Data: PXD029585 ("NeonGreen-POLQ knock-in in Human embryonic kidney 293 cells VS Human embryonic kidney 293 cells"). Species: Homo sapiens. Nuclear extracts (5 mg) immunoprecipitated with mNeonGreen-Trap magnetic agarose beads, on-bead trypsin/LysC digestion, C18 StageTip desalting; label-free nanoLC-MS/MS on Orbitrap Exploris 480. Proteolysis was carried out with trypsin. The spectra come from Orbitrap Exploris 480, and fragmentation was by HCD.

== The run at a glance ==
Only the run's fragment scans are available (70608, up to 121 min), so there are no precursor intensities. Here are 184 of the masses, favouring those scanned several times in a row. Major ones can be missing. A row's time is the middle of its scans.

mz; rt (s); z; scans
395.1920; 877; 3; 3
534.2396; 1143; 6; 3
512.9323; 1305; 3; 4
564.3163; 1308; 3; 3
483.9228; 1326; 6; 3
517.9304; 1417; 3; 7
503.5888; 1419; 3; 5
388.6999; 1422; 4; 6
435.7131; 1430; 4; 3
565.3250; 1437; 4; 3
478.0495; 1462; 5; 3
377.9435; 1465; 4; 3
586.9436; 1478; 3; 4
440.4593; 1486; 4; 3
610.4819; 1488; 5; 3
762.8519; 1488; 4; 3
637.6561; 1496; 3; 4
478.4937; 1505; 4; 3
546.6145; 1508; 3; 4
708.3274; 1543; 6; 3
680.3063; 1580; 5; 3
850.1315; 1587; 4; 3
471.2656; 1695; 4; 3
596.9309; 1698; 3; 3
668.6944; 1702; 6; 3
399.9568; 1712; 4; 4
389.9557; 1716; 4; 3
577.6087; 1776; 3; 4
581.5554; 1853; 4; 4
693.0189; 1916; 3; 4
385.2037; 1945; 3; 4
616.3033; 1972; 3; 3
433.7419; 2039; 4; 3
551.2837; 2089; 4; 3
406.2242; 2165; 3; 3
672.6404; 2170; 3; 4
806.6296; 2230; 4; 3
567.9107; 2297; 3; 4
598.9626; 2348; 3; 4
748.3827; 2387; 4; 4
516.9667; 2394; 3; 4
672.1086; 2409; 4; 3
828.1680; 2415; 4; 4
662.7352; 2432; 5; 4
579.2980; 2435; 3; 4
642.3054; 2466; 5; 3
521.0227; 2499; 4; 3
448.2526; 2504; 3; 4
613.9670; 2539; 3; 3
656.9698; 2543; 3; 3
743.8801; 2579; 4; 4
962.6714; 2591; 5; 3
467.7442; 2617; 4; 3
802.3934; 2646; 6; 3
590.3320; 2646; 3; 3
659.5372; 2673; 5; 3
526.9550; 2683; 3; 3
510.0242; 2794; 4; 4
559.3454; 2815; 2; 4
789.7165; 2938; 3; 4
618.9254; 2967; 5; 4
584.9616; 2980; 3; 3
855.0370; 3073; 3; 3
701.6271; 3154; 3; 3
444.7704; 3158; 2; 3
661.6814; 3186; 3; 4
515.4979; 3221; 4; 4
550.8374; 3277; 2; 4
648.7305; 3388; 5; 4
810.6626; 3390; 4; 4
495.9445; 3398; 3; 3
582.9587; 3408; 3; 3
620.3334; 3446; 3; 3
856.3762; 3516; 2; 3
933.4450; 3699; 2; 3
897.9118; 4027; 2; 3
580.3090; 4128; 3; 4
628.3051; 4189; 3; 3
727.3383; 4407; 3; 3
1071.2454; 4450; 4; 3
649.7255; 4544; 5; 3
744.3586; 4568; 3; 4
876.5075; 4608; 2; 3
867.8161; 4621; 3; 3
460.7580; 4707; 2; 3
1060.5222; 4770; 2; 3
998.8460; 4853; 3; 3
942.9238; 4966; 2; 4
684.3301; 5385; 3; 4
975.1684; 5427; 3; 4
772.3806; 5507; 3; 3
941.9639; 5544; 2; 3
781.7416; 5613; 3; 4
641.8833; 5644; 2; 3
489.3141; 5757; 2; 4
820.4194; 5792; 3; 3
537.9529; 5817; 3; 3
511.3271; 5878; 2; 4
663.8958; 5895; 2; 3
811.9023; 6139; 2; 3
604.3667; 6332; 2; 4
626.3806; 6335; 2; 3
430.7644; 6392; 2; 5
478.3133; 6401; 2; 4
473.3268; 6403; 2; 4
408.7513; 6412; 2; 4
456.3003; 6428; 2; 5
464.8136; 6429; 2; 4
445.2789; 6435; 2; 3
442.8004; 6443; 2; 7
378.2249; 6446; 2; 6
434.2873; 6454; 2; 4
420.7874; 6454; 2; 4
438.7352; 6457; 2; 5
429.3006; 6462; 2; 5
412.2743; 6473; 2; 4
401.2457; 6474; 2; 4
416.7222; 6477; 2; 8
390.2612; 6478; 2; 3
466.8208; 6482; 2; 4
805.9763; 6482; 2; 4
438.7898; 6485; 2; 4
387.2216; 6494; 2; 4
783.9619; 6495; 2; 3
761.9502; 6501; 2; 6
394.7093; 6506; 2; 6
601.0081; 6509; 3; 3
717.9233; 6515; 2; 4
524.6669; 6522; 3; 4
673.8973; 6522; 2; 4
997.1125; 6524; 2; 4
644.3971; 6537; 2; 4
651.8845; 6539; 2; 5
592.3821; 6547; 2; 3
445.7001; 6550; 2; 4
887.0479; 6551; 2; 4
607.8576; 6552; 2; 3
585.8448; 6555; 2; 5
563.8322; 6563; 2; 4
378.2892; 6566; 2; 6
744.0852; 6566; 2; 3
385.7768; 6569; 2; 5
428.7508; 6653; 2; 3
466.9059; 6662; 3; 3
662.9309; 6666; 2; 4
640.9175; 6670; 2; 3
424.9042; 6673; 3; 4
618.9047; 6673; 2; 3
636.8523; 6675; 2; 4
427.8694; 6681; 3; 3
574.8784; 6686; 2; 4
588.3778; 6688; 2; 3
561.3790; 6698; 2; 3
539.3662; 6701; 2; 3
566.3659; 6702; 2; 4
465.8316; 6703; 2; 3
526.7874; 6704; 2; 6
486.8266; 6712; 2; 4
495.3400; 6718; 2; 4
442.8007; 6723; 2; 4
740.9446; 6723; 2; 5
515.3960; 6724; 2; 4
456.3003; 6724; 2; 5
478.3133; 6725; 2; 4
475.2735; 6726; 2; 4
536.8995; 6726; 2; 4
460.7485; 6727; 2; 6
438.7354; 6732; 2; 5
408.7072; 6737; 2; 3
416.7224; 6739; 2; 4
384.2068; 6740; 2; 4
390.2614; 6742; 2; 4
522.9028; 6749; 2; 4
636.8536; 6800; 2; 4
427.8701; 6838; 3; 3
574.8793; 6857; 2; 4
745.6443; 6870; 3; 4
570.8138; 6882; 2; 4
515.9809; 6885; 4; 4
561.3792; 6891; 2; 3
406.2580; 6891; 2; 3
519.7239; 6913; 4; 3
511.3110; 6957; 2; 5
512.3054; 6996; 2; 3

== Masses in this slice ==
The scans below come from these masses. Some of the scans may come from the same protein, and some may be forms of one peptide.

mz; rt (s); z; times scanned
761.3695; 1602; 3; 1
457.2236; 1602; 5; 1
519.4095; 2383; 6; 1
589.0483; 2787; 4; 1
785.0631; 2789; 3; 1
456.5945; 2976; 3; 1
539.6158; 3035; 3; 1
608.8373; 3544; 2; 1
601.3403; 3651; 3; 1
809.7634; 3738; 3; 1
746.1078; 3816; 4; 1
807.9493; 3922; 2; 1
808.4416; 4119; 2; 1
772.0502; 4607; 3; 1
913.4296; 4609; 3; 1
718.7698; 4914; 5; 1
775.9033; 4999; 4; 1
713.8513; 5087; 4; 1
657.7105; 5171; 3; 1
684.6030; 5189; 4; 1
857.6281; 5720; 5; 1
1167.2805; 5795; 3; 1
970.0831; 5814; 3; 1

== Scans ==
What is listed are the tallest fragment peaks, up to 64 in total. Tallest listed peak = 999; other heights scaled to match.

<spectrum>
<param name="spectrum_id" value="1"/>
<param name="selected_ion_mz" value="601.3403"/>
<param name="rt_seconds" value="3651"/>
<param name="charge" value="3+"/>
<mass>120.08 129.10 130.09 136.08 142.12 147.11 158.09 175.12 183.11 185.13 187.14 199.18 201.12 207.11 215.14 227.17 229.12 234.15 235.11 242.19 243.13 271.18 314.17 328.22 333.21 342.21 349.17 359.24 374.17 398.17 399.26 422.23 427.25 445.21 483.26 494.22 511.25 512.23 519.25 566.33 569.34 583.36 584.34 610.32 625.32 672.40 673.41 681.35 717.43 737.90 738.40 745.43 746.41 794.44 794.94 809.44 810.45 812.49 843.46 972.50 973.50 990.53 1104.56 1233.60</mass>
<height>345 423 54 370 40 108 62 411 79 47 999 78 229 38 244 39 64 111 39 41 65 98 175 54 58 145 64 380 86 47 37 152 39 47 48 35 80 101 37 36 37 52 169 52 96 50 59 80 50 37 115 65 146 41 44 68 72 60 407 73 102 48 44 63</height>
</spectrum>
Interpretation: TILLKENFPGENIVSK
Reliability: high, 99%
Assigned peaks: 187.14 a(2), 129.10 y(1)-18, 843.46 y(8), 120.08 imm F, 215.14 b(2), 422.23 y(8)^2, 746.41 y(7), 234.15 y(2), 147.11 y(1), 973.50 y(9)-17, 511.25 internal PGENI, 681.35 y(12)^2, 199.18 internal IL-28, 972.50 y(9)-18, 1233.60 y(11), 812.49 b(7), 333.21 y(3), 328.22 b(3), 130.09 y(1)-17, 610.32 internal PGENIV, 990.53 y(9), 398.17 internal PGEN, 1104.56 y(10), 794.94 y(14)^2 isotope, 242.19 internal LK, 794.44 y(14)^2, 227.17 internal IL, 519.25 internal KENF, 737.90 y(13)^2
Apparently also in the isolation window: EVYALLYSDK/2 at m/z 600.81, with 229.12 b(2), 349.17 y(3), 512.23 y(4), 625.32 y(5), 738.40 y(6), 809.44 y(7)

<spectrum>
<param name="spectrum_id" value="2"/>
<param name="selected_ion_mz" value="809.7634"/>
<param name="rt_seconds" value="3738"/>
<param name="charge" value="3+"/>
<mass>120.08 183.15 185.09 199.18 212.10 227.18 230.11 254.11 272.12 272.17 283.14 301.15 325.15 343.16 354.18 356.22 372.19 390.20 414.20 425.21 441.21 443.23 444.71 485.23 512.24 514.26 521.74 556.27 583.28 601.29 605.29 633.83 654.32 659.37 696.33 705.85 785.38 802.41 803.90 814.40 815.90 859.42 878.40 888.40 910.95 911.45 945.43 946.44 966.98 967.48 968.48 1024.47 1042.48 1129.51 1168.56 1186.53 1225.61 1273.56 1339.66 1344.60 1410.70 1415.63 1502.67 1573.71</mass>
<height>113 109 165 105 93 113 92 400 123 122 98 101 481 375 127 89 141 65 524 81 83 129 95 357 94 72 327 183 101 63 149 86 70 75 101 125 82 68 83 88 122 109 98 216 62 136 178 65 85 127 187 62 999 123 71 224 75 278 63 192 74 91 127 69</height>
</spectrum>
Interpretation: ILEIQLSPAQNASSEEVDRISK
Reliability: low, 60%
Assigned peaks: 815.90 y(15)^2, 227.18 b(2), 859.42 y(16)^2, 199.18 a(2), 356.22 b(3)

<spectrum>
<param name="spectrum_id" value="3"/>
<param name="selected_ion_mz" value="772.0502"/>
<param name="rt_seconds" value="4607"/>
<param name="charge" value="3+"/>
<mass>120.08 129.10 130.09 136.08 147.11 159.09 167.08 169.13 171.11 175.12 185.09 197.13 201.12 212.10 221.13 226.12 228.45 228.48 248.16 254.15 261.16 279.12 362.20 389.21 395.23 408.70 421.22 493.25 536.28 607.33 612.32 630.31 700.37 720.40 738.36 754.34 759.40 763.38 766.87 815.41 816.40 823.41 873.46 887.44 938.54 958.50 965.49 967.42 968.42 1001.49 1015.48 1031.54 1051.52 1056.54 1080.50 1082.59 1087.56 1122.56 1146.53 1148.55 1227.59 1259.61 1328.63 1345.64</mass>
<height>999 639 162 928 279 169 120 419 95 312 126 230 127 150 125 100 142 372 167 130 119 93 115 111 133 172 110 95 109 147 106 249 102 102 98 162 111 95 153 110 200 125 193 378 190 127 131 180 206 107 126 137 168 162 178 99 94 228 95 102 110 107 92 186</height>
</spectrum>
Interpretation: RAETPGFGAVTFGECALAFNQK
Reliability: fairly high, 90%
Assigned peaks: 120.08 imm F, 129.10 y(1)-18, 887.44 b(9), 147.11 y(1), 816.40 b(8), 1080.50 y(10), 408.70 b(8)^2, 130.09 y(1)-17, 607.33 y(5), 389.21 y(3), 1227.59 y(11), 536.28 y(4), 720.40 y(6), 1087.56 b(11), 1328.63 y(12)

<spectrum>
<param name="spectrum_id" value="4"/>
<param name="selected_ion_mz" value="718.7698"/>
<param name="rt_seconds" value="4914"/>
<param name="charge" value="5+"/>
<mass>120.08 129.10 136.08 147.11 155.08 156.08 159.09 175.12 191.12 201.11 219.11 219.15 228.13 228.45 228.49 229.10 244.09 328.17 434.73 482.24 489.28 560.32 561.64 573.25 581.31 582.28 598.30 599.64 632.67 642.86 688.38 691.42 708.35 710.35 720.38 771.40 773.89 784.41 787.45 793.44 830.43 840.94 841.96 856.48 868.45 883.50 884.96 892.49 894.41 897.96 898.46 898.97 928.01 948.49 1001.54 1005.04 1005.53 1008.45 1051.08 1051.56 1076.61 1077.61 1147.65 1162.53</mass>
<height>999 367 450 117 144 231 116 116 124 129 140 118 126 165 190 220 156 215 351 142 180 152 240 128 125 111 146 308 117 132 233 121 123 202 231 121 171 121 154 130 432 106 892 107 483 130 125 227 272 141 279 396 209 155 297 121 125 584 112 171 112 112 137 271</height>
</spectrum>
Interpretation: AFDRAFADNPGPMVVFATPGMLHAGQSLQIFRK
Reliability: high, 99%
Assigned peaks: 120.08 imm F, 841.96 y(15)^2, 1008.45 b(9), 129.10 y(1)-18, 1001.54 y(18)^2, 894.41 b(8), 1162.53 b(11), 561.64 y(15)^3, 892.49 y(16)^2, 328.17 internal PMV, 928.01 y(17)^2, 219.11 b(2), 1147.65 y(10), 642.86 y(11)^2, 793.44 y(14)^2, 201.11 b(2)-18, 573.25 b(11)-17^2, 581.31 internal PGPMVV, 191.12 a(2), 708.35 b(6), 691.42 y(5), 147.11 y(1), 1077.61 y(9) isotope, 1076.61 y(9), 1051.08 y(19)^2

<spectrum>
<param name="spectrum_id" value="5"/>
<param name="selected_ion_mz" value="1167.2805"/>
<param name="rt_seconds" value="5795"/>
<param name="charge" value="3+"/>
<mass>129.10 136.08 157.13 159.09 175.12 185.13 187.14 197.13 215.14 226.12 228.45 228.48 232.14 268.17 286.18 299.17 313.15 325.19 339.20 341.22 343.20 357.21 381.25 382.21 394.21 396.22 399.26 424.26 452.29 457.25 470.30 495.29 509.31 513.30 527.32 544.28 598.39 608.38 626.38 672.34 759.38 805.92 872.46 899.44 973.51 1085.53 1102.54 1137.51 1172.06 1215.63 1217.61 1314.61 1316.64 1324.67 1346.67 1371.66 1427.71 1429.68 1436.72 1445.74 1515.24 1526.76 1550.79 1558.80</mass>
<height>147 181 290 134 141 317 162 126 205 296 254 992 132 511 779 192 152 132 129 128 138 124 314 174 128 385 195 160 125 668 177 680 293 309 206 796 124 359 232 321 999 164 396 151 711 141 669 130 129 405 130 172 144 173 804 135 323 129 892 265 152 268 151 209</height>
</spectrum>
Interpretation: AITIAGVPQSVTECVKQICLVMLETLSQSPQGR
Reliability: high, 99%
Assigned peaks: 759.38 y(7), 1346.67 y(12), 544.28 y(5), 286.18 b(3), 973.51 y(9), 1102.54 y(10), 457.25 y(4), 268.17 b(3)-18, 1215.63 y(11), 872.46 y(8), 608.38 b(7)-18, 1427.71 y(13)-18, 672.34 y(6), 185.13 b(2), 381.25 b(4)-18, 226.12 internal PQ, 509.31 b(6)-18, 157.13 a(2), 1445.74 y(13), 626.38 b(7), 1558.80 y(14), 527.32 b(6), 215.14 internal IT, 399.26 b(4), 470.30 b(5), 382.21 internal GVPQ, 187.14 internal IT-28, 313.15 internal PQS, 1316.64 y(24)-17^2, 1085.53 y(10)-17, 175.12 y(1), 343.20 internal TIAG, 325.19 internal VPQ, 232.14 y(2), 341.22 internal IAGV, 197.13 internal VP, 452.29 b(5)-18, 598.39 a(7)

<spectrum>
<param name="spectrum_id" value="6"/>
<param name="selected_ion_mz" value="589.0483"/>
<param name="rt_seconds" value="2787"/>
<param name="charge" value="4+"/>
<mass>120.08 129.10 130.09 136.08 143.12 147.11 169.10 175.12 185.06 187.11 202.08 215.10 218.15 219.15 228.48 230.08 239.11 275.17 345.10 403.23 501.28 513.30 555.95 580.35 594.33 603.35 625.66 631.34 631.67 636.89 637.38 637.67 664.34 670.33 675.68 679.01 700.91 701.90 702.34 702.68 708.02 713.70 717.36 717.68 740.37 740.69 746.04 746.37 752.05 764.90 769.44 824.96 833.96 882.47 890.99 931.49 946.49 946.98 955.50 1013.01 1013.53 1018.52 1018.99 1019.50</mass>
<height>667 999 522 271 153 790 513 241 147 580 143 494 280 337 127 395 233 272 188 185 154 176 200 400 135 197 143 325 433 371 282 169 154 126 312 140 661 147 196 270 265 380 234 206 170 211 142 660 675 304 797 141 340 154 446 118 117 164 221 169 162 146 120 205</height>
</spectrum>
Interpretation: VDNDENEHQLSLRTVSLGAGAK
Reliability: high, 99%
Assigned peaks: 129.10 y(1)-18, 769.44 y(15)^2, 147.11 y(1), 752.05 y(21)^3, 700.91 y(14)^2, 187.11 a(2), 130.09 y(1)-17, 215.10 b(2), 890.99 y(17)^2, 580.35 y(12)^2, 230.08 internal DN, 713.70 y(20)^3, 636.89 y(13)^2, 833.96 y(16)^2, 675.68 y(19)^3, 218.15 y(2), 275.17 y(3), 955.50 y(18)^2, 603.35 y(7), 345.10 internal DND, 403.23 y(5), 513.30 y(15)^3, 1013.01 y(19)^2, 882.47 y(17)-17^2, 202.08 internal DN-28, 824.96 y(16)-18^2, 594.33 y(17)^3

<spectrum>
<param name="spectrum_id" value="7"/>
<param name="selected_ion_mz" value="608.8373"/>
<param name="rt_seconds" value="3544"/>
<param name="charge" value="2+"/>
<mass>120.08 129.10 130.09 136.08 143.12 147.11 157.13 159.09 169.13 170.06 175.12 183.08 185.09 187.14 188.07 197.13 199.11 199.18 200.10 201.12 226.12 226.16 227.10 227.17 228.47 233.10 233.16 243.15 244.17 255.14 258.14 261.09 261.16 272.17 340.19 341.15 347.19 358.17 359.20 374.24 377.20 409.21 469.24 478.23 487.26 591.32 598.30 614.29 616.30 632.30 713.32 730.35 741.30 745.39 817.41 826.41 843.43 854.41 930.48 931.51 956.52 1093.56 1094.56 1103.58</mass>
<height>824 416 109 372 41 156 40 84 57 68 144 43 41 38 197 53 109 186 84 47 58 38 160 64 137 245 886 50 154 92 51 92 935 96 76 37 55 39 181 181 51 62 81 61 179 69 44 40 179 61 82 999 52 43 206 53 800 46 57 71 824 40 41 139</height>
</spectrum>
Interpretation: LFLINEQSPR
Reliability: high, 99%
Assigned peaks: 730.35 y(6), 261.16 b(2), 233.16 a(2), 120.08 imm F, 956.52 y(8), 843.43 y(7), 199.18 internal LI-28, 374.24 b(3), 359.20 y(3), 487.26 y(4), 616.30 y(5), 175.12 y(1), 1103.58 y(9), 272.17 y(2), 255.14 y(2)-17, 713.32 y(6)-17, 227.17 internal LI, 826.41 y(7)-17, 243.15 b(2)-18, 185.09 internal SP
Apparently also in the isolation window: MEPENKYLPELMAEK/3 at m/z 607.96, with 147.11 y(1), 261.09 b(2), 347.19 y(3), 478.23 y(4), 817.41 y(7), 1093.56 y(9)

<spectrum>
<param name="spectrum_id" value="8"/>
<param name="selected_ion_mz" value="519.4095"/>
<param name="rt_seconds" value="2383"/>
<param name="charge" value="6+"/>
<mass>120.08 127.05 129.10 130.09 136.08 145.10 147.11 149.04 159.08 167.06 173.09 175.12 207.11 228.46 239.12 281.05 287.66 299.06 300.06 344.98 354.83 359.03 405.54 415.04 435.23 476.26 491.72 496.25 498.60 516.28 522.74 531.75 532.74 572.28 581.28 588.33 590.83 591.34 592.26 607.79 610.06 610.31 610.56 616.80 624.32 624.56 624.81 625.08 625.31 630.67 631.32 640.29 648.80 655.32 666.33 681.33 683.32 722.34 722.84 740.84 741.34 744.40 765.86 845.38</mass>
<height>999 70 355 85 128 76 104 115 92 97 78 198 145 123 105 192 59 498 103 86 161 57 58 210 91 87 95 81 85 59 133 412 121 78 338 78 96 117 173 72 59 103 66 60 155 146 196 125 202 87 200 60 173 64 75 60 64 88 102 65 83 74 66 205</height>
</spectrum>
Interpretation: HTMHVGR(me)GGDVFGDTSFLSNHGGSSGSTHR
Reliability: very low, 30%
Close rivals: HTMHVGRGGD(me)VFGDTSFLSNHGGSSGSTHR (very low, 5%)
The doubt is over which residue is modified.
Assigned peaks for the first candidate: 120.08 imm F, 531.75 b(10)^2, 581.28 b(11)^2, 845.38 y(9), 175.12 y(1), 592.26 y(12)^2, 648.80 y(13)^2, 354.83 b(10)^3, 207.11 y(3)^2, 522.74 b(10)-18^2, 239.12 b(2), 722.84 y(14)^2 isotope, 491.72 y(10)^2, 722.34 y(14)^2, 741.34 y(22)^3, 572.28 b(11)-18^2, 765.86 y(15)^2, 740.84 b(14)^2, 683.32 b(13)^2, 640.29 y(13)-17^2

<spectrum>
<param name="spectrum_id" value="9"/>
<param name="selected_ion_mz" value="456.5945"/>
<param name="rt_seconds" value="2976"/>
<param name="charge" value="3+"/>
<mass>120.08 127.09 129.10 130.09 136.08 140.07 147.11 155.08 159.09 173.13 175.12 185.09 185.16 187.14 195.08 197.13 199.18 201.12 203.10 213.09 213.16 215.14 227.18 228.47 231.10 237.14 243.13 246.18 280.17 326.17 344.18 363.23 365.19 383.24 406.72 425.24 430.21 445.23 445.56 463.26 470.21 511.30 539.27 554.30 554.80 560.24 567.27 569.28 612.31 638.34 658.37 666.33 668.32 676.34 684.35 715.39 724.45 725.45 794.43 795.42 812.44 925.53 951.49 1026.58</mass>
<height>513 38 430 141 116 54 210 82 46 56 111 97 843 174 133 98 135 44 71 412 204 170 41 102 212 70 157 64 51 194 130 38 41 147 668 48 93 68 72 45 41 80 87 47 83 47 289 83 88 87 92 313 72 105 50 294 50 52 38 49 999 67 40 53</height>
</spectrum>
Interpretation: VIETLPGFQHVK
Reliability: high, 99%
Assigned peaks: 812.44 y(7), 185.16 a(2), 406.72 y(7)^2, 120.08 imm F, 129.10 y(1)-18, 213.09 internal ET-18, 666.33 internal PGFQHV, 715.39 y(6), 567.27 internal PGFQH, 231.10 internal ET, 147.11 y(1), 213.16 b(2), 326.17 internal IET-18, 187.14 internal TL-28, 215.14 internal TL, 243.13 internal IE, 383.24 y(3), 130.09 y(1)-17, 344.18 internal IET, 197.13 internal TL-18, 430.21 internal PGFQ, 658.37 y(5), 155.08 internal PG, 511.30 y(4), 203.10 internal ET-28, 237.14 internal HV, 925.53 y(8), 246.18 y(2), 1026.58 y(9), 795.42 y(7)-17, 425.24 b(4)-18, 463.26 y(8)^2, 365.19 internal QHV, 470.21 internal GFQH, 127.09 internal PG-28

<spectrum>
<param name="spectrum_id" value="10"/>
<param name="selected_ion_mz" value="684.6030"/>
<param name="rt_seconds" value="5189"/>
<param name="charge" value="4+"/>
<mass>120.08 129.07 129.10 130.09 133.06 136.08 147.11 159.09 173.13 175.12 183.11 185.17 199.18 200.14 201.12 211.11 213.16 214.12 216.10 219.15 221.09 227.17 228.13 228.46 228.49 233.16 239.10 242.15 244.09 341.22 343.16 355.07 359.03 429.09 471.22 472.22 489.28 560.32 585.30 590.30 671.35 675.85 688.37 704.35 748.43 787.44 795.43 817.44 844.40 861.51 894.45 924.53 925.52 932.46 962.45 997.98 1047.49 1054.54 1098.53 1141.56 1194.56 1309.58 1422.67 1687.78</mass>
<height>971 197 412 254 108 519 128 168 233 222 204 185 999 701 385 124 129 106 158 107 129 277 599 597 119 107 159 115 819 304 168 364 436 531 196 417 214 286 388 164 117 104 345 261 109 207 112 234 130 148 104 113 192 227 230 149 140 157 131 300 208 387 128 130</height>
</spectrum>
Interpretation: IINLSSLAHVAGHIDFDDLNWQTR
Reliability: high, 99%
Assigned peaks: 199.18 a(2), 120.08 imm F, 228.13 internal VAG, 1309.58 y(10), 341.22 b(3), 1141.56 y(20)^2, 227.17 b(2), 704.35 y(5), 817.44 y(6), 962.45 y(16)^2, 932.46 y(7), 175.12 y(1), 1194.56 y(9), 343.16 internal DLN, 159.09 imm W, 590.30 y(4), 997.98 y(17)^2, 1047.49 y(8), 1687.78 y(14), 844.40 y(14)^2, 1422.67 y(11)

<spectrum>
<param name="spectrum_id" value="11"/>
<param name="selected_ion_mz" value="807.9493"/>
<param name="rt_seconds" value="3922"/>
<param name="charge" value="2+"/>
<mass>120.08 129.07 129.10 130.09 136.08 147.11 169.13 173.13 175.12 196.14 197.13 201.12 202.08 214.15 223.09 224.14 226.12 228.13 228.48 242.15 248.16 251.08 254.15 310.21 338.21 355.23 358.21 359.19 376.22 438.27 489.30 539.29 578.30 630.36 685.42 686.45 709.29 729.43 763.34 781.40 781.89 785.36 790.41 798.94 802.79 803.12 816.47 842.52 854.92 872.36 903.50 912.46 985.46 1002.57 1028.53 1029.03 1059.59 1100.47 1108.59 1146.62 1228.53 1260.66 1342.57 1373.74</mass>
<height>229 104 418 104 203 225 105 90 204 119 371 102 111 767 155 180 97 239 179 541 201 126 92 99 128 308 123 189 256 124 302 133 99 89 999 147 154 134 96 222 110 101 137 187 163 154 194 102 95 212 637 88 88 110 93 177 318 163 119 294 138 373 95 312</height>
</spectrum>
Interpretation: QLLNSGVSMPVIQTK
Reliability: high, 99%
Assigned peaks: 685.42 y(6), 214.15 a(2), 903.50 y(8), 242.15 b(2), 129.10 y(1)-18, 1260.66 y(12), 197.13 internal PV, 1059.59 y(10), 1373.74 y(13), 355.23 b(3), 489.30 y(4), 1146.62 y(11), 376.22 y(3), 228.13 internal LN, 147.11 y(1), 248.16 y(2), 816.47 y(7), 359.19 y(3)-17, 798.94 p-18^2, 224.14 b(2)-18, 539.29 b(5)-17, 338.21 b(3)-17, 438.27 internal PVIQ, 202.08 internal NS, 1002.57 y(9), 169.13 internal PV-28, 130.09 y(1)-17, 310.21 internal PVI, 912.46 b(9)-18

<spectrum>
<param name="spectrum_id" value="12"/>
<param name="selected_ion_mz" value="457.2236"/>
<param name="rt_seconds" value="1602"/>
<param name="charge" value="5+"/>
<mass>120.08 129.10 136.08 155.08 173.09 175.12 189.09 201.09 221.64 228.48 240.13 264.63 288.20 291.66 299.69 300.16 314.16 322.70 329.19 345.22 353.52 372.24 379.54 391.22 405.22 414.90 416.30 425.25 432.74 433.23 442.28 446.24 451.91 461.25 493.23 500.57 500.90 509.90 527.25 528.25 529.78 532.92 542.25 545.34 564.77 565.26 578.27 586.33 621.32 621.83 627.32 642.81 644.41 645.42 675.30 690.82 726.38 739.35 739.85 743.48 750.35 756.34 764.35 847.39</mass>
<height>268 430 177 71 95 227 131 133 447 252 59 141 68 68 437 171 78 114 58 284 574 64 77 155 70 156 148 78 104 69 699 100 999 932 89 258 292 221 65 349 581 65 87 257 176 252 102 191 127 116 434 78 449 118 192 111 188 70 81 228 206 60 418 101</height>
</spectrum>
Interpretation: SEKPHDRDRDGSFPSEPGLR
Reliability: fairly high, 90%
Assigned peaks: 442.28 y(4), 221.64 y(4)^2, 764.35 b(13)^2, 345.22 y(3), 120.08 imm F, 175.12 y(1), 509.90 b(13)^3, 189.09 a(2), 690.82 b(12)^2, 847.39 b(15)-18^2, 173.09 b(3)^2, 542.25 b(14)^3, 425.25 y(4)-17, 288.20 y(2)

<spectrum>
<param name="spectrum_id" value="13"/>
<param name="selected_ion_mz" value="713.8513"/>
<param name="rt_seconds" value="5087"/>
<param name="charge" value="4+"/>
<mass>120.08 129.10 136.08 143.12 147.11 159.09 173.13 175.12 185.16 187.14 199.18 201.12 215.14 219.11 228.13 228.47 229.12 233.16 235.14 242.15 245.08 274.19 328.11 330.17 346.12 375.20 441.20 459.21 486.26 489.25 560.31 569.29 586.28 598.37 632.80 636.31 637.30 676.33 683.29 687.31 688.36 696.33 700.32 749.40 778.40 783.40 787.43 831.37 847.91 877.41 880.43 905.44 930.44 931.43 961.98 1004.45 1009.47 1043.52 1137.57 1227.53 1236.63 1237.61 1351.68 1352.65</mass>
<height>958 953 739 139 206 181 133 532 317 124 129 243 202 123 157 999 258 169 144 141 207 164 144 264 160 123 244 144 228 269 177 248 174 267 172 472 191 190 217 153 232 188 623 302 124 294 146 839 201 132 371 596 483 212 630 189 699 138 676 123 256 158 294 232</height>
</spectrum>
Interpretation: NKVDENMVIDETLDVKEMIFNAER
Reliability: high, 98%
Assigned peaks: 120.08 imm F, 831.37 b(7), 1009.47 y(8), 1137.57 y(9), 961.98 y(16)^2, 700.32 b(6), 905.44 y(15)^2, 175.12 y(1), 930.44 b(8), 636.31 y(5), 880.43 y(7), 749.40 y(6), 1351.68 y(11), 783.40 y(13)^2, 489.25 y(4), 330.17 internal TLD, 229.12 internal ID, 1236.63 y(10), 569.29 y(9)^2, 201.12 internal ID-28, 683.29 b(6)-17, 245.08 internal DE, 215.14 internal TL, 847.91 y(14)^2, 676.33 y(11)^2, 586.28 b(5), 346.12 internal DET, 459.21 internal IDET, 1043.52 b(9), 187.14 internal TL-28, 375.20 y(3)

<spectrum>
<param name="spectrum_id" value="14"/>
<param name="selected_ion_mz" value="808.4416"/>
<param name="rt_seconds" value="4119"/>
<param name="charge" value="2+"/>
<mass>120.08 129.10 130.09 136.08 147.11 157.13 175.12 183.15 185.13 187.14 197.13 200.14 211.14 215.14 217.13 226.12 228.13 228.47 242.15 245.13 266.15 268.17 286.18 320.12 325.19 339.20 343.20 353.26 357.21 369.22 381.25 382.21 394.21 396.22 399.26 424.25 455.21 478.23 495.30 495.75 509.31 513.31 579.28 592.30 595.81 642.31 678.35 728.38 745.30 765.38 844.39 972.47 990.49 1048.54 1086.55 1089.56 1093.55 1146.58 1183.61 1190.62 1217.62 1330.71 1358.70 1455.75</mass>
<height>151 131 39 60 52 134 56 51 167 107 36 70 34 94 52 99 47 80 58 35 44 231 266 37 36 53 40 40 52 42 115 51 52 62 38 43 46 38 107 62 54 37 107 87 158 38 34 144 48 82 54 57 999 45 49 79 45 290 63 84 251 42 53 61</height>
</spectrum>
Compared with scan 5, this peptide measures about 1883.95 Da lighter. Recurring here: that scan's b(2), b(3) and b(4).
Interpretation: AITIAGVPQSVTECVK
Reliability: high, 99%
Assigned peaks: 990.49 y(9), 1146.58 y(11), 286.18 b(3), 1217.62 y(12), 268.17 b(3)-18, 185.13 b(2), 157.13 a(2), 129.10 y(1)-18, 381.25 b(4)-18, 579.28 y(5), 187.14 internal IT-28, 226.12 internal PQ, 215.14 internal IT, 765.38 y(7), 1089.56 y(10), 495.75 y(9)^2, 242.15 internal IAG, 972.47 y(9)-18, 509.31 b(6)-18, 147.11 y(1), 382.21 internal GVPQ, 228.13 internal AGV, 1330.71 y(13), 343.20 internal TIAG, 130.09 y(1)-17, 478.23 y(4), 399.26 b(4), 642.31 internal PQSVTE, 197.13 internal VP, 325.19 internal VPQ, 678.35 y(6)
Apparently also in the isolation window: VGGTNLGAPGAFGQSPFSQPPAPPHQNTFPPR/4 at m/z 807.91, with 175.12 y(1), 369.22 y(3), 1093.55 y(9), 1358.70 y(12), 1455.75 y(13)

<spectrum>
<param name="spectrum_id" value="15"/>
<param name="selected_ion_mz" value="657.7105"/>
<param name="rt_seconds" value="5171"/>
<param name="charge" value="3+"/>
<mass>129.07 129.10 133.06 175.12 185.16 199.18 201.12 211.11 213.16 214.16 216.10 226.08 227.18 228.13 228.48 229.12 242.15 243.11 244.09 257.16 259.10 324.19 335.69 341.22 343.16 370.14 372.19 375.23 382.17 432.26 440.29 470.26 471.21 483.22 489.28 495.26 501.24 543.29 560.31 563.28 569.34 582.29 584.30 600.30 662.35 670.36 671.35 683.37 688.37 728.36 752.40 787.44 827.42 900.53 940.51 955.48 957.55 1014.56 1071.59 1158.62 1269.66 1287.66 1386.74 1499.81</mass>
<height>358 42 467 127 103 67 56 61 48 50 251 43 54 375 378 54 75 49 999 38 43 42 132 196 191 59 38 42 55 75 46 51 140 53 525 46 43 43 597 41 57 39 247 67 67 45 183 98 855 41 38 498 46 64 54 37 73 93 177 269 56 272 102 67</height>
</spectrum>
Interpretation: AQATTVKSLSQCVLRLPR
Reliability: low, 60%
Assigned peaks: 787.44 b(8), 1071.59 y(9), 175.12 y(1), 683.37 b(7)-17, 900.53 b(9), 372.19 b(4)

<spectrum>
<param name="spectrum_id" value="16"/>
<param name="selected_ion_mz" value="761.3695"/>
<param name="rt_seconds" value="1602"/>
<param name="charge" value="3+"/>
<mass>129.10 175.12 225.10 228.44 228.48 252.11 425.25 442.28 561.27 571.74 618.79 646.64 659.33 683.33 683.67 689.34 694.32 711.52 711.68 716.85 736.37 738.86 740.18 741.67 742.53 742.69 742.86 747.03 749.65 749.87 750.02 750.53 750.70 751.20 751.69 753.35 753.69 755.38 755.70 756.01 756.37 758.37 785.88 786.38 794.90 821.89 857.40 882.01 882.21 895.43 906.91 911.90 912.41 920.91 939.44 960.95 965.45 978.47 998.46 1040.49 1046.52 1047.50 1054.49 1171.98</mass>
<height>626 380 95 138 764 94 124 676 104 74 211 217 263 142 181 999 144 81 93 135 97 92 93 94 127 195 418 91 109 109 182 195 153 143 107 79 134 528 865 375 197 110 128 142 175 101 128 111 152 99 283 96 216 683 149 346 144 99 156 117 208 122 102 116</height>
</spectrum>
Interpretation: SEKPHDRDRDGSFPSEPGLR
Reliability: fairly high, 90%
Assigned peaks: 689.34 y(18)^3, 755.70 p-17^3, 920.91 b(16)^2, 442.28 y(4), 755.38 p-18^3, 175.12 y(1), 960.95 y(17)-17^2, 659.33 y(12)^2, 912.41 b(16)-17^2, 618.79 b(10)^2, 1046.52 y(10), 794.90 y(14)^2, 965.45 b(8), 694.32 b(6), 786.38 y(14)-17^2, 716.85 y(13)^2, 785.88 y(14)-18^2, 425.25 y(4)-17, 561.27 b(9)^2, 1054.49 b(19)^2, 911.90 b(16)-18^2

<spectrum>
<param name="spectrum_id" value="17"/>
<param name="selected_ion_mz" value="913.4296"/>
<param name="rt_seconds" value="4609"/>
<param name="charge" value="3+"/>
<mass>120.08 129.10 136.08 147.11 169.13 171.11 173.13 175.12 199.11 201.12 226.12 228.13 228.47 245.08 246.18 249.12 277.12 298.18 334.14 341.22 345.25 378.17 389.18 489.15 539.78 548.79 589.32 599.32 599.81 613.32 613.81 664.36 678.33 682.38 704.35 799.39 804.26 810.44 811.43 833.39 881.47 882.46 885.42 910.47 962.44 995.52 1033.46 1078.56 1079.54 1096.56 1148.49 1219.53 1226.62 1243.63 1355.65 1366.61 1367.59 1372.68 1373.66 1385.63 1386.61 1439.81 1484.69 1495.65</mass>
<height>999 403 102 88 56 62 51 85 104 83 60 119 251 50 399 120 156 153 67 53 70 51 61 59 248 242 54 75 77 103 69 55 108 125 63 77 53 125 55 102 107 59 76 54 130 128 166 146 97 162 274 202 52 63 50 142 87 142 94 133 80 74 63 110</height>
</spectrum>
Interpretation: TPVPSTVQANTFEFADAEEDDEVKV
Reliability: high, 98%
Assigned peaks: 120.08 imm F, 246.18 y(2), 1148.49 y(10), 1219.53 y(11), 1033.46 y(9), 1096.56 b(11), 277.12 internal FE, 298.18 b(3), 1078.56 b(11)-18, 1372.68 b(13), 1366.61 y(12), 962.44 y(8), 995.52 b(10), 810.44 b(8), 682.38 b(7), 249.12 internal TF, 228.13 internal VQ, 1495.65 y(13), 881.47 b(9), 199.11 b(2), 833.39 y(7), 1079.54 b(11)-17, 201.12 internal TV, 345.25 y(3), 334.14 internal FAD, 704.35 y(6), 1243.63 b(12), 171.11 a(2), 489.15 internal EEDD, 664.36 b(7)-18, 589.32 y(5), 1226.62 b(12)-17, 173.13 y(3)^2, 378.17 internal TFE, 245.08 internal ED, 1355.65 b(13)-17

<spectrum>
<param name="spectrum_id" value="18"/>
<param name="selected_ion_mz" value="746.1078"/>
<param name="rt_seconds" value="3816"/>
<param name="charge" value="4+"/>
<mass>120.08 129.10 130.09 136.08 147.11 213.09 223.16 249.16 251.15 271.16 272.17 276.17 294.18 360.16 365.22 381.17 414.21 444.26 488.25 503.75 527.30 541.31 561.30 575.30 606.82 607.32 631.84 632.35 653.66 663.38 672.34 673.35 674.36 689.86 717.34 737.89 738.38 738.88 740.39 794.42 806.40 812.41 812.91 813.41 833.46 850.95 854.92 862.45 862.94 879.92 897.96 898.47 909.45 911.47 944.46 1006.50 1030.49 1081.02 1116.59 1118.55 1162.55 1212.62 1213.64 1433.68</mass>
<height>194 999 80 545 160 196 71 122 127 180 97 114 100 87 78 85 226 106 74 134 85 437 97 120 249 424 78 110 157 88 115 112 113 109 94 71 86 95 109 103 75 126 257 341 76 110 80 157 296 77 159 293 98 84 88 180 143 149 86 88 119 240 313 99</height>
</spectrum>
Interpretation: VGSESVVYTGDYNMTPDRHLGAAWIDK
Reliability: fairly high, 90%
Assigned peaks: 129.10 a(2), 136.08 imm Y, 862.94 y(15)^2, 147.11 y(1), 1081.02 y(19)^2, 1030.49 y(18)^2, 1162.55 y(20)^2, 632.35 y(5), 689.86 y(12)^2, 740.39 y(13)^2, 561.30 y(4), 944.46 y(16)^2, 130.09 y(1)-17
Apparently also in the isolation window: YLHLFKPGEGSPDMGGAIAFK/3 at m/z 745.71, with 294.18 y(2), 365.22 y(3), 414.21 b(3), 527.30 b(4), 663.38 y(7), 794.42 y(8), 909.45 y(9), 1006.50 y(10), 1433.68 y(15)

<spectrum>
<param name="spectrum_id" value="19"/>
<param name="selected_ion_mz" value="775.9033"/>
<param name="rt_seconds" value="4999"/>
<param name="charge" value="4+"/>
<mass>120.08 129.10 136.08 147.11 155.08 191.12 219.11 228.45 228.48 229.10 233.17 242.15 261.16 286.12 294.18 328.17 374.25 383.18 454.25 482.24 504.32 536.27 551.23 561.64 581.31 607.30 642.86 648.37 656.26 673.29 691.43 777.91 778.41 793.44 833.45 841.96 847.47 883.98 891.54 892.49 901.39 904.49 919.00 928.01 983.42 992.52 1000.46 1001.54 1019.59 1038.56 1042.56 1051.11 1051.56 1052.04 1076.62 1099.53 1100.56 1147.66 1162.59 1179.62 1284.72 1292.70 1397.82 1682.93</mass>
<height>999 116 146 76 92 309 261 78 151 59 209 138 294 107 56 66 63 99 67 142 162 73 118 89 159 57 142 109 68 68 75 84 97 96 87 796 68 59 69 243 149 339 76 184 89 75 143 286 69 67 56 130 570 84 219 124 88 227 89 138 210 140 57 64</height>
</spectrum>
Relative to scan 4, the neutral mass is about 489.23 Da lighter. The peaks in common include that scan's y(10), y(11)^2, y(14)^2, y(15)^2, y(15)^3, y(16)^2, y(17)^2 and y(18)^2. Shifted by that mass: that scan's b(11) to 673.29 (b(7) here).
Interpretation: AFADNPGPMVVFATPGMLHAGQSLQIFRK
Reliability: high, 99%
Assigned peaks: 120.08 imm F, 841.96 y(15)^2, 191.12 a(2), 261.16 internal IF, 1001.54 y(18)^2, 219.11 b(2), 892.49 y(16)^2, 1147.66 y(10), 1076.62 y(9), 1284.72 y(11), 233.17 internal IF-28, 928.01 y(17)^2, 581.31 internal PGPMVV, 901.39 b(9), 1000.46 b(10), 642.86 y(11)^2, 482.24 internal PGPMV, 242.15 internal LQ, 1099.53 b(11), 129.10 y(1)-18, 286.12 internal GPM, 383.18 internal PGPM, 793.44 y(14)^2, 155.08 internal PG, 561.64 y(15)^3, 983.42 b(10)-17, 833.45 y(15)-17^2, 147.11 y(1), 919.00 y(17)-18^2, 992.52 y(18)-18^2, 691.43 y(5), 536.27 internal PGMLH, 1019.59 y(8), 891.54 y(7), 673.29 b(7), 656.26 b(7)-17, 328.17 internal PMV, 1682.93 y(15), 883.98 y(16)-17^2, 229.10 internal PM, 607.30 internal PGMLHA, 1397.82 y(12), 1042.56 y(19)-17^2

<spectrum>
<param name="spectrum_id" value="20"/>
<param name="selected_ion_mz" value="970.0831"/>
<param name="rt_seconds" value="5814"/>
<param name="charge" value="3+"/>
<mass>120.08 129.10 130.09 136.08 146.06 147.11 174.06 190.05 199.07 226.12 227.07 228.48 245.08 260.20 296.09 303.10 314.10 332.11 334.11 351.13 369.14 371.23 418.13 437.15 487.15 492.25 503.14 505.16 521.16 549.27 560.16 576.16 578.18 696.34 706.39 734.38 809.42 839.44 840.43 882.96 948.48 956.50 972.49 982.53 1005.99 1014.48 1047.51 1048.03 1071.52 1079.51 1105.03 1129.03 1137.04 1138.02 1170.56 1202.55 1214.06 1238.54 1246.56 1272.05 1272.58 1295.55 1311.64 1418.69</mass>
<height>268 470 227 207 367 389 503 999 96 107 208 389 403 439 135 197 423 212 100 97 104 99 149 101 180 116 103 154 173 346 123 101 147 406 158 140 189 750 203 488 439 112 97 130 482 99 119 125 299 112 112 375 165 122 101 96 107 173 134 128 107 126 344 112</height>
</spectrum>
Interpretation: (ac)-MEDSM(ox)DMDMSPLRPQNYLFGCELK
Reliability: medium, 70%
Close rivals: (ac)-MEDSMDM(ox)DMSPLRPQNYLFGCELK (very low, 25%)
The doubt is over which residue is modified.
Assigned peaks for the first candidate: 839.44 y(14)^2, 174.06 b(1), 882.96 y(15)^2, 1005.99 y(17)^2, 129.10 y(1)-18, 260.20 y(2), 948.48 y(16)^2, 314.10 internal EDS-18, 696.34 y(6), 245.08 internal ED, 147.11 y(1), 1129.03 y(19)^2, 146.06 a(1), 549.27 y(5), 1311.64 y(11), 1071.52 y(18)^2, 120.08 imm F, 130.09 y(1)-17, 332.11 internal EDS, 227.07 internal ED-18, 136.08 imm Y, 303.10 b(2), 809.42 y(7), 487.15 b(4)-18, 505.16 b(4), 418.13 b(3), 734.38 y(12)^2, 492.25 y(4), 226.12 internal PQ, 437.15 internal FGCE, 334.11 internal DMS, 371.23 y(3)-18, 972.49 y(8), 1202.55 y(20)^2

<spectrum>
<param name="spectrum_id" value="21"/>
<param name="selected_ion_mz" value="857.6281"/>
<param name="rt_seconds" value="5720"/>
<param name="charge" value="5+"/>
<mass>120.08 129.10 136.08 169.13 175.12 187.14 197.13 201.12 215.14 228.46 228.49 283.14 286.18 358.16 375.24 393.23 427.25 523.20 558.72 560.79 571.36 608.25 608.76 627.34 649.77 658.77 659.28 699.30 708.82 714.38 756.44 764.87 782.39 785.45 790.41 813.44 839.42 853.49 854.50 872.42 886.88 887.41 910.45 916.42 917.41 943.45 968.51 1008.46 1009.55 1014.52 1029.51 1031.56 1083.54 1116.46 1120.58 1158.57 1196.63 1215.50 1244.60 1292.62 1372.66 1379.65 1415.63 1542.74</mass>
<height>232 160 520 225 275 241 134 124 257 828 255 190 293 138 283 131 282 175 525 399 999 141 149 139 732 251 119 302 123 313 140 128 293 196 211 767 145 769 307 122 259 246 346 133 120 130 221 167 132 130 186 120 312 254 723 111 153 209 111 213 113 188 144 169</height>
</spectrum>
Interpretation: LERLDSVPVEEQEEFKQLSDGIQELQQSLNQDFHQK
Reliability: low, 60%
Assigned peaks: 813.44 b(7), 1120.58 b(10)-18, 560.79 b(10)-18^2, 714.38 b(6), 215.14 a(2), 120.08 imm F, 785.45 a(7), 1029.51 y(8), 129.10 y(1)-18, 627.34 b(5), 358.16 internal VEE, 916.42 y(7), 1009.55 b(9), 1372.66 y(11), 1244.60 y(10)
Apparently also in the isolation window: TILQGNYIQYSGDPLQDFTLMR/3 at m/z 858.43, with 175.12 y(1), 782.39 y(6), 790.41 b(7), 1292.62 y(11), 1379.65 y(12)

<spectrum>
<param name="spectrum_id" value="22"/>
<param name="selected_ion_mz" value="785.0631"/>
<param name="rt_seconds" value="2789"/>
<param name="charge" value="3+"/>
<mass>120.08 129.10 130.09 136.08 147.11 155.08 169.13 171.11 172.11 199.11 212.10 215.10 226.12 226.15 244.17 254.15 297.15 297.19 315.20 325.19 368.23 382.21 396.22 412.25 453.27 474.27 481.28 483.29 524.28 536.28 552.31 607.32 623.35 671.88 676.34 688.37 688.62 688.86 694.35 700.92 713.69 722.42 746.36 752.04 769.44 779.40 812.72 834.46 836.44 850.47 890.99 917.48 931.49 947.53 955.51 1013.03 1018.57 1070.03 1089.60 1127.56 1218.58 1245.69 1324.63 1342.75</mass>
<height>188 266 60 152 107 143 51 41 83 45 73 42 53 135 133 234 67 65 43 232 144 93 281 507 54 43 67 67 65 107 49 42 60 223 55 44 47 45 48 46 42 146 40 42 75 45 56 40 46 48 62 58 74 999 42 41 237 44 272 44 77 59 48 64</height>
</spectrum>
The same neutral mass as scan 6, in a different charge state and at about the same time. Recurring here: that scan's y(1), y(14)^2, y(15)^2, y(17)^2, y(18)^2, y(19)^2, y(20)^3 and y(21)^3.
Interpretation: VDNDENEHQLSLRTVSLGAGAK
Reliability: fairly high, 90%
Assigned peaks: 129.10 y(1)-18, 147.11 y(1), 769.44 y(15)^2, 890.99 y(17)^2, 130.09 y(1)-17, 700.92 y(14)^2, 779.40 p-17^3, 1070.03 y(20)^2, 1127.56 y(21)^2, 752.04 y(21)^3, 215.10 b(2), 713.69 y(20)^3, 955.51 y(18)^2, 1013.03 y(19)^2
Apparently also in the isolation window: AGVPGVAAPGAPAAAPPAK/2 at m/z 785.44, with 315.20 y(3), 325.19 b(4), 382.21 b(5), 412.25 y(4), 481.28 b(6), 483.29 y(5), 552.31 b(7), 623.35 b(8), 722.42 y(8), 947.53 y(11), 1018.57 y(12), 1089.60 y(13), 1245.69 y(15), 1342.75 y(16)

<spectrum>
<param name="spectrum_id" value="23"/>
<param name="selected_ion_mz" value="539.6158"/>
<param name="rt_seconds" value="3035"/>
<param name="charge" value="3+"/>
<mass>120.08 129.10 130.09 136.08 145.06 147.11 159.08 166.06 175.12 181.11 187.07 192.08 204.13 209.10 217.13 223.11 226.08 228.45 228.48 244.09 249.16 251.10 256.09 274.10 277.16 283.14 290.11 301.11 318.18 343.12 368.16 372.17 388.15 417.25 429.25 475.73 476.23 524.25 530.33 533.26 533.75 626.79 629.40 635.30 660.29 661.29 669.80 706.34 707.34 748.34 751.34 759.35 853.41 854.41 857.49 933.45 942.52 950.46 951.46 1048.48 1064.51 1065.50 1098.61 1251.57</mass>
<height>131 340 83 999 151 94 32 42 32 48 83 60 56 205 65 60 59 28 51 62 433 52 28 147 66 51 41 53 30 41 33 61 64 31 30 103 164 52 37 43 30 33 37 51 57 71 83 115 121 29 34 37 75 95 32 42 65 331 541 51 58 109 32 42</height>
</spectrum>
Interpretation: AHYFGVGGGVHLFQK
Reliability: medium, 80%
Close rivals: VKDSDDVPMVLVGNK isolated at M+1 (very low, 10%)
The fragments do not clearly separate these candidates.
Assigned peaks for the first candidate: 136.08 imm Y, 129.10 y(1)-18, 209.10 b(2), 120.08 imm F, 147.11 y(1), 130.09 y(1)-17, 942.52 y(9), 372.17 b(3), 1064.51 b(11)-18, 181.11 a(2), 368.16 internal YFG, 1098.61 y(11)

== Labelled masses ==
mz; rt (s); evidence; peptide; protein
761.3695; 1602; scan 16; SEKPHDRDRDGSFPSEPGLR; CDC42EP1
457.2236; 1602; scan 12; SEKPHDRDRDGSFPSEPGLR; CDC42EP1
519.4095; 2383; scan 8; HTMHVGR(me)GGDVFGDTSFLSNHGGSSGSTHR (only a guess); CDC42EP1, if the peptide is right
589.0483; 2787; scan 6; VDNDENEHQLSLRTVSLGAGAK; NPM1
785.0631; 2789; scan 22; VDNDENEHQLSLRTVSLGAGAK; NPM1
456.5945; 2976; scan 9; VIETLPGFQHVK; METTL18
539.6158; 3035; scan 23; AHYFGVGGGVHLFQK (uncertain); METTL18, if the peptide is right
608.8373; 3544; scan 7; LFLINEQSPR; NEPRO
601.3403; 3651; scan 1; TILLKENFPGENIVSK; METTL18
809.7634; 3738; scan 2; ILEIQLSPAQNASSEEVDRISK (uncertain); ZNF589, if the peptide is right
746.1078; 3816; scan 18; VGSESVVYTGDYNMTPDRHLGAAWIDK; INTS11
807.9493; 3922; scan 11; QLLNSGVSMPVIQTK; NEPRO
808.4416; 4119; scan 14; AITIAGVPQSVTECVK; PCBP1
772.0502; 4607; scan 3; RAETPGFGAVTFGECALAFNQK; ZNF589
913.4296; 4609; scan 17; TPVPSTVQANTFEFADAEEDDEVKV; CDC42EP1
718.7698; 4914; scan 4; AFDRAFADNPGPMVVFATPGMLHAGQSLQIFRK; INTS11
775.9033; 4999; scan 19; AFADNPGPMVVFATPGMLHAGQSLQIFRK; INTS11
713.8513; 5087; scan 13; NKVDENMVIDETLDVKEMIFNAER; APLP2
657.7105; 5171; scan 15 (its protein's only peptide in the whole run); AQATTVKSLSQCVLRLPR (uncertain); NAIP, if the peptide is right (rests on one peptide)
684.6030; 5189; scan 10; IINLSSLAHVAGHIDFDDLNWQTR; RDH13
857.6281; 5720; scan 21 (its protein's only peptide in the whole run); LERLDSVPVEEQEEFKQLSDGIQELQQSLNQDFHQK (uncertain); NUF2, if the peptide is right (rests on one peptide)
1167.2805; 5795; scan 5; AITIAGVPQSVTECVKQICLVMLETLSQSPQGR; PCBP1
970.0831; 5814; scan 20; (ac)-MEDSM(ox)DMDMSPLRPQNYLFGCELK (site uncertain); NPM1

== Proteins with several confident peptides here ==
- Scans 1 and 9: 2 peptides of Histidine protein methyltransferase 1 homolog (METTL18, O95568). These scans cover residues 117-128 and 134-149 of its 372 residues. Scan 23 may belong here too.
- Scans 4, 18 and 19: 3 peptides of Integrator complex subunit 11 (INTS11, Q5TA45). These scans cover residues 168-194 and 307-339 of its 600 residues.
- Scans 5 and 14: 2 peptides of Poly(rC)-binding protein 1 (PCBP1, Q15365). These scans cover residues 145-177 of its 356 residues.
- Scans 6, 20 and 22: 2 peptides of Nucleophosmin (NPM1, P06748). These scans cover residues 1-24 and 33-54 of its 294 residues.
- Scans 7 and 11: 2 peptides of Nucleolus and neural progenitor protein (NEPRO, Q6NW34). These scans cover residues 258-267 and 505-519 of its 567 residues.
- Scans 12, 16 and 17: 2 peptides of Cdc42 effector protein 1 (CDC42EP1, Q00587). These scans cover residues 169-188 and 367-391 of its 391 residues. Scan 8 may belong here too.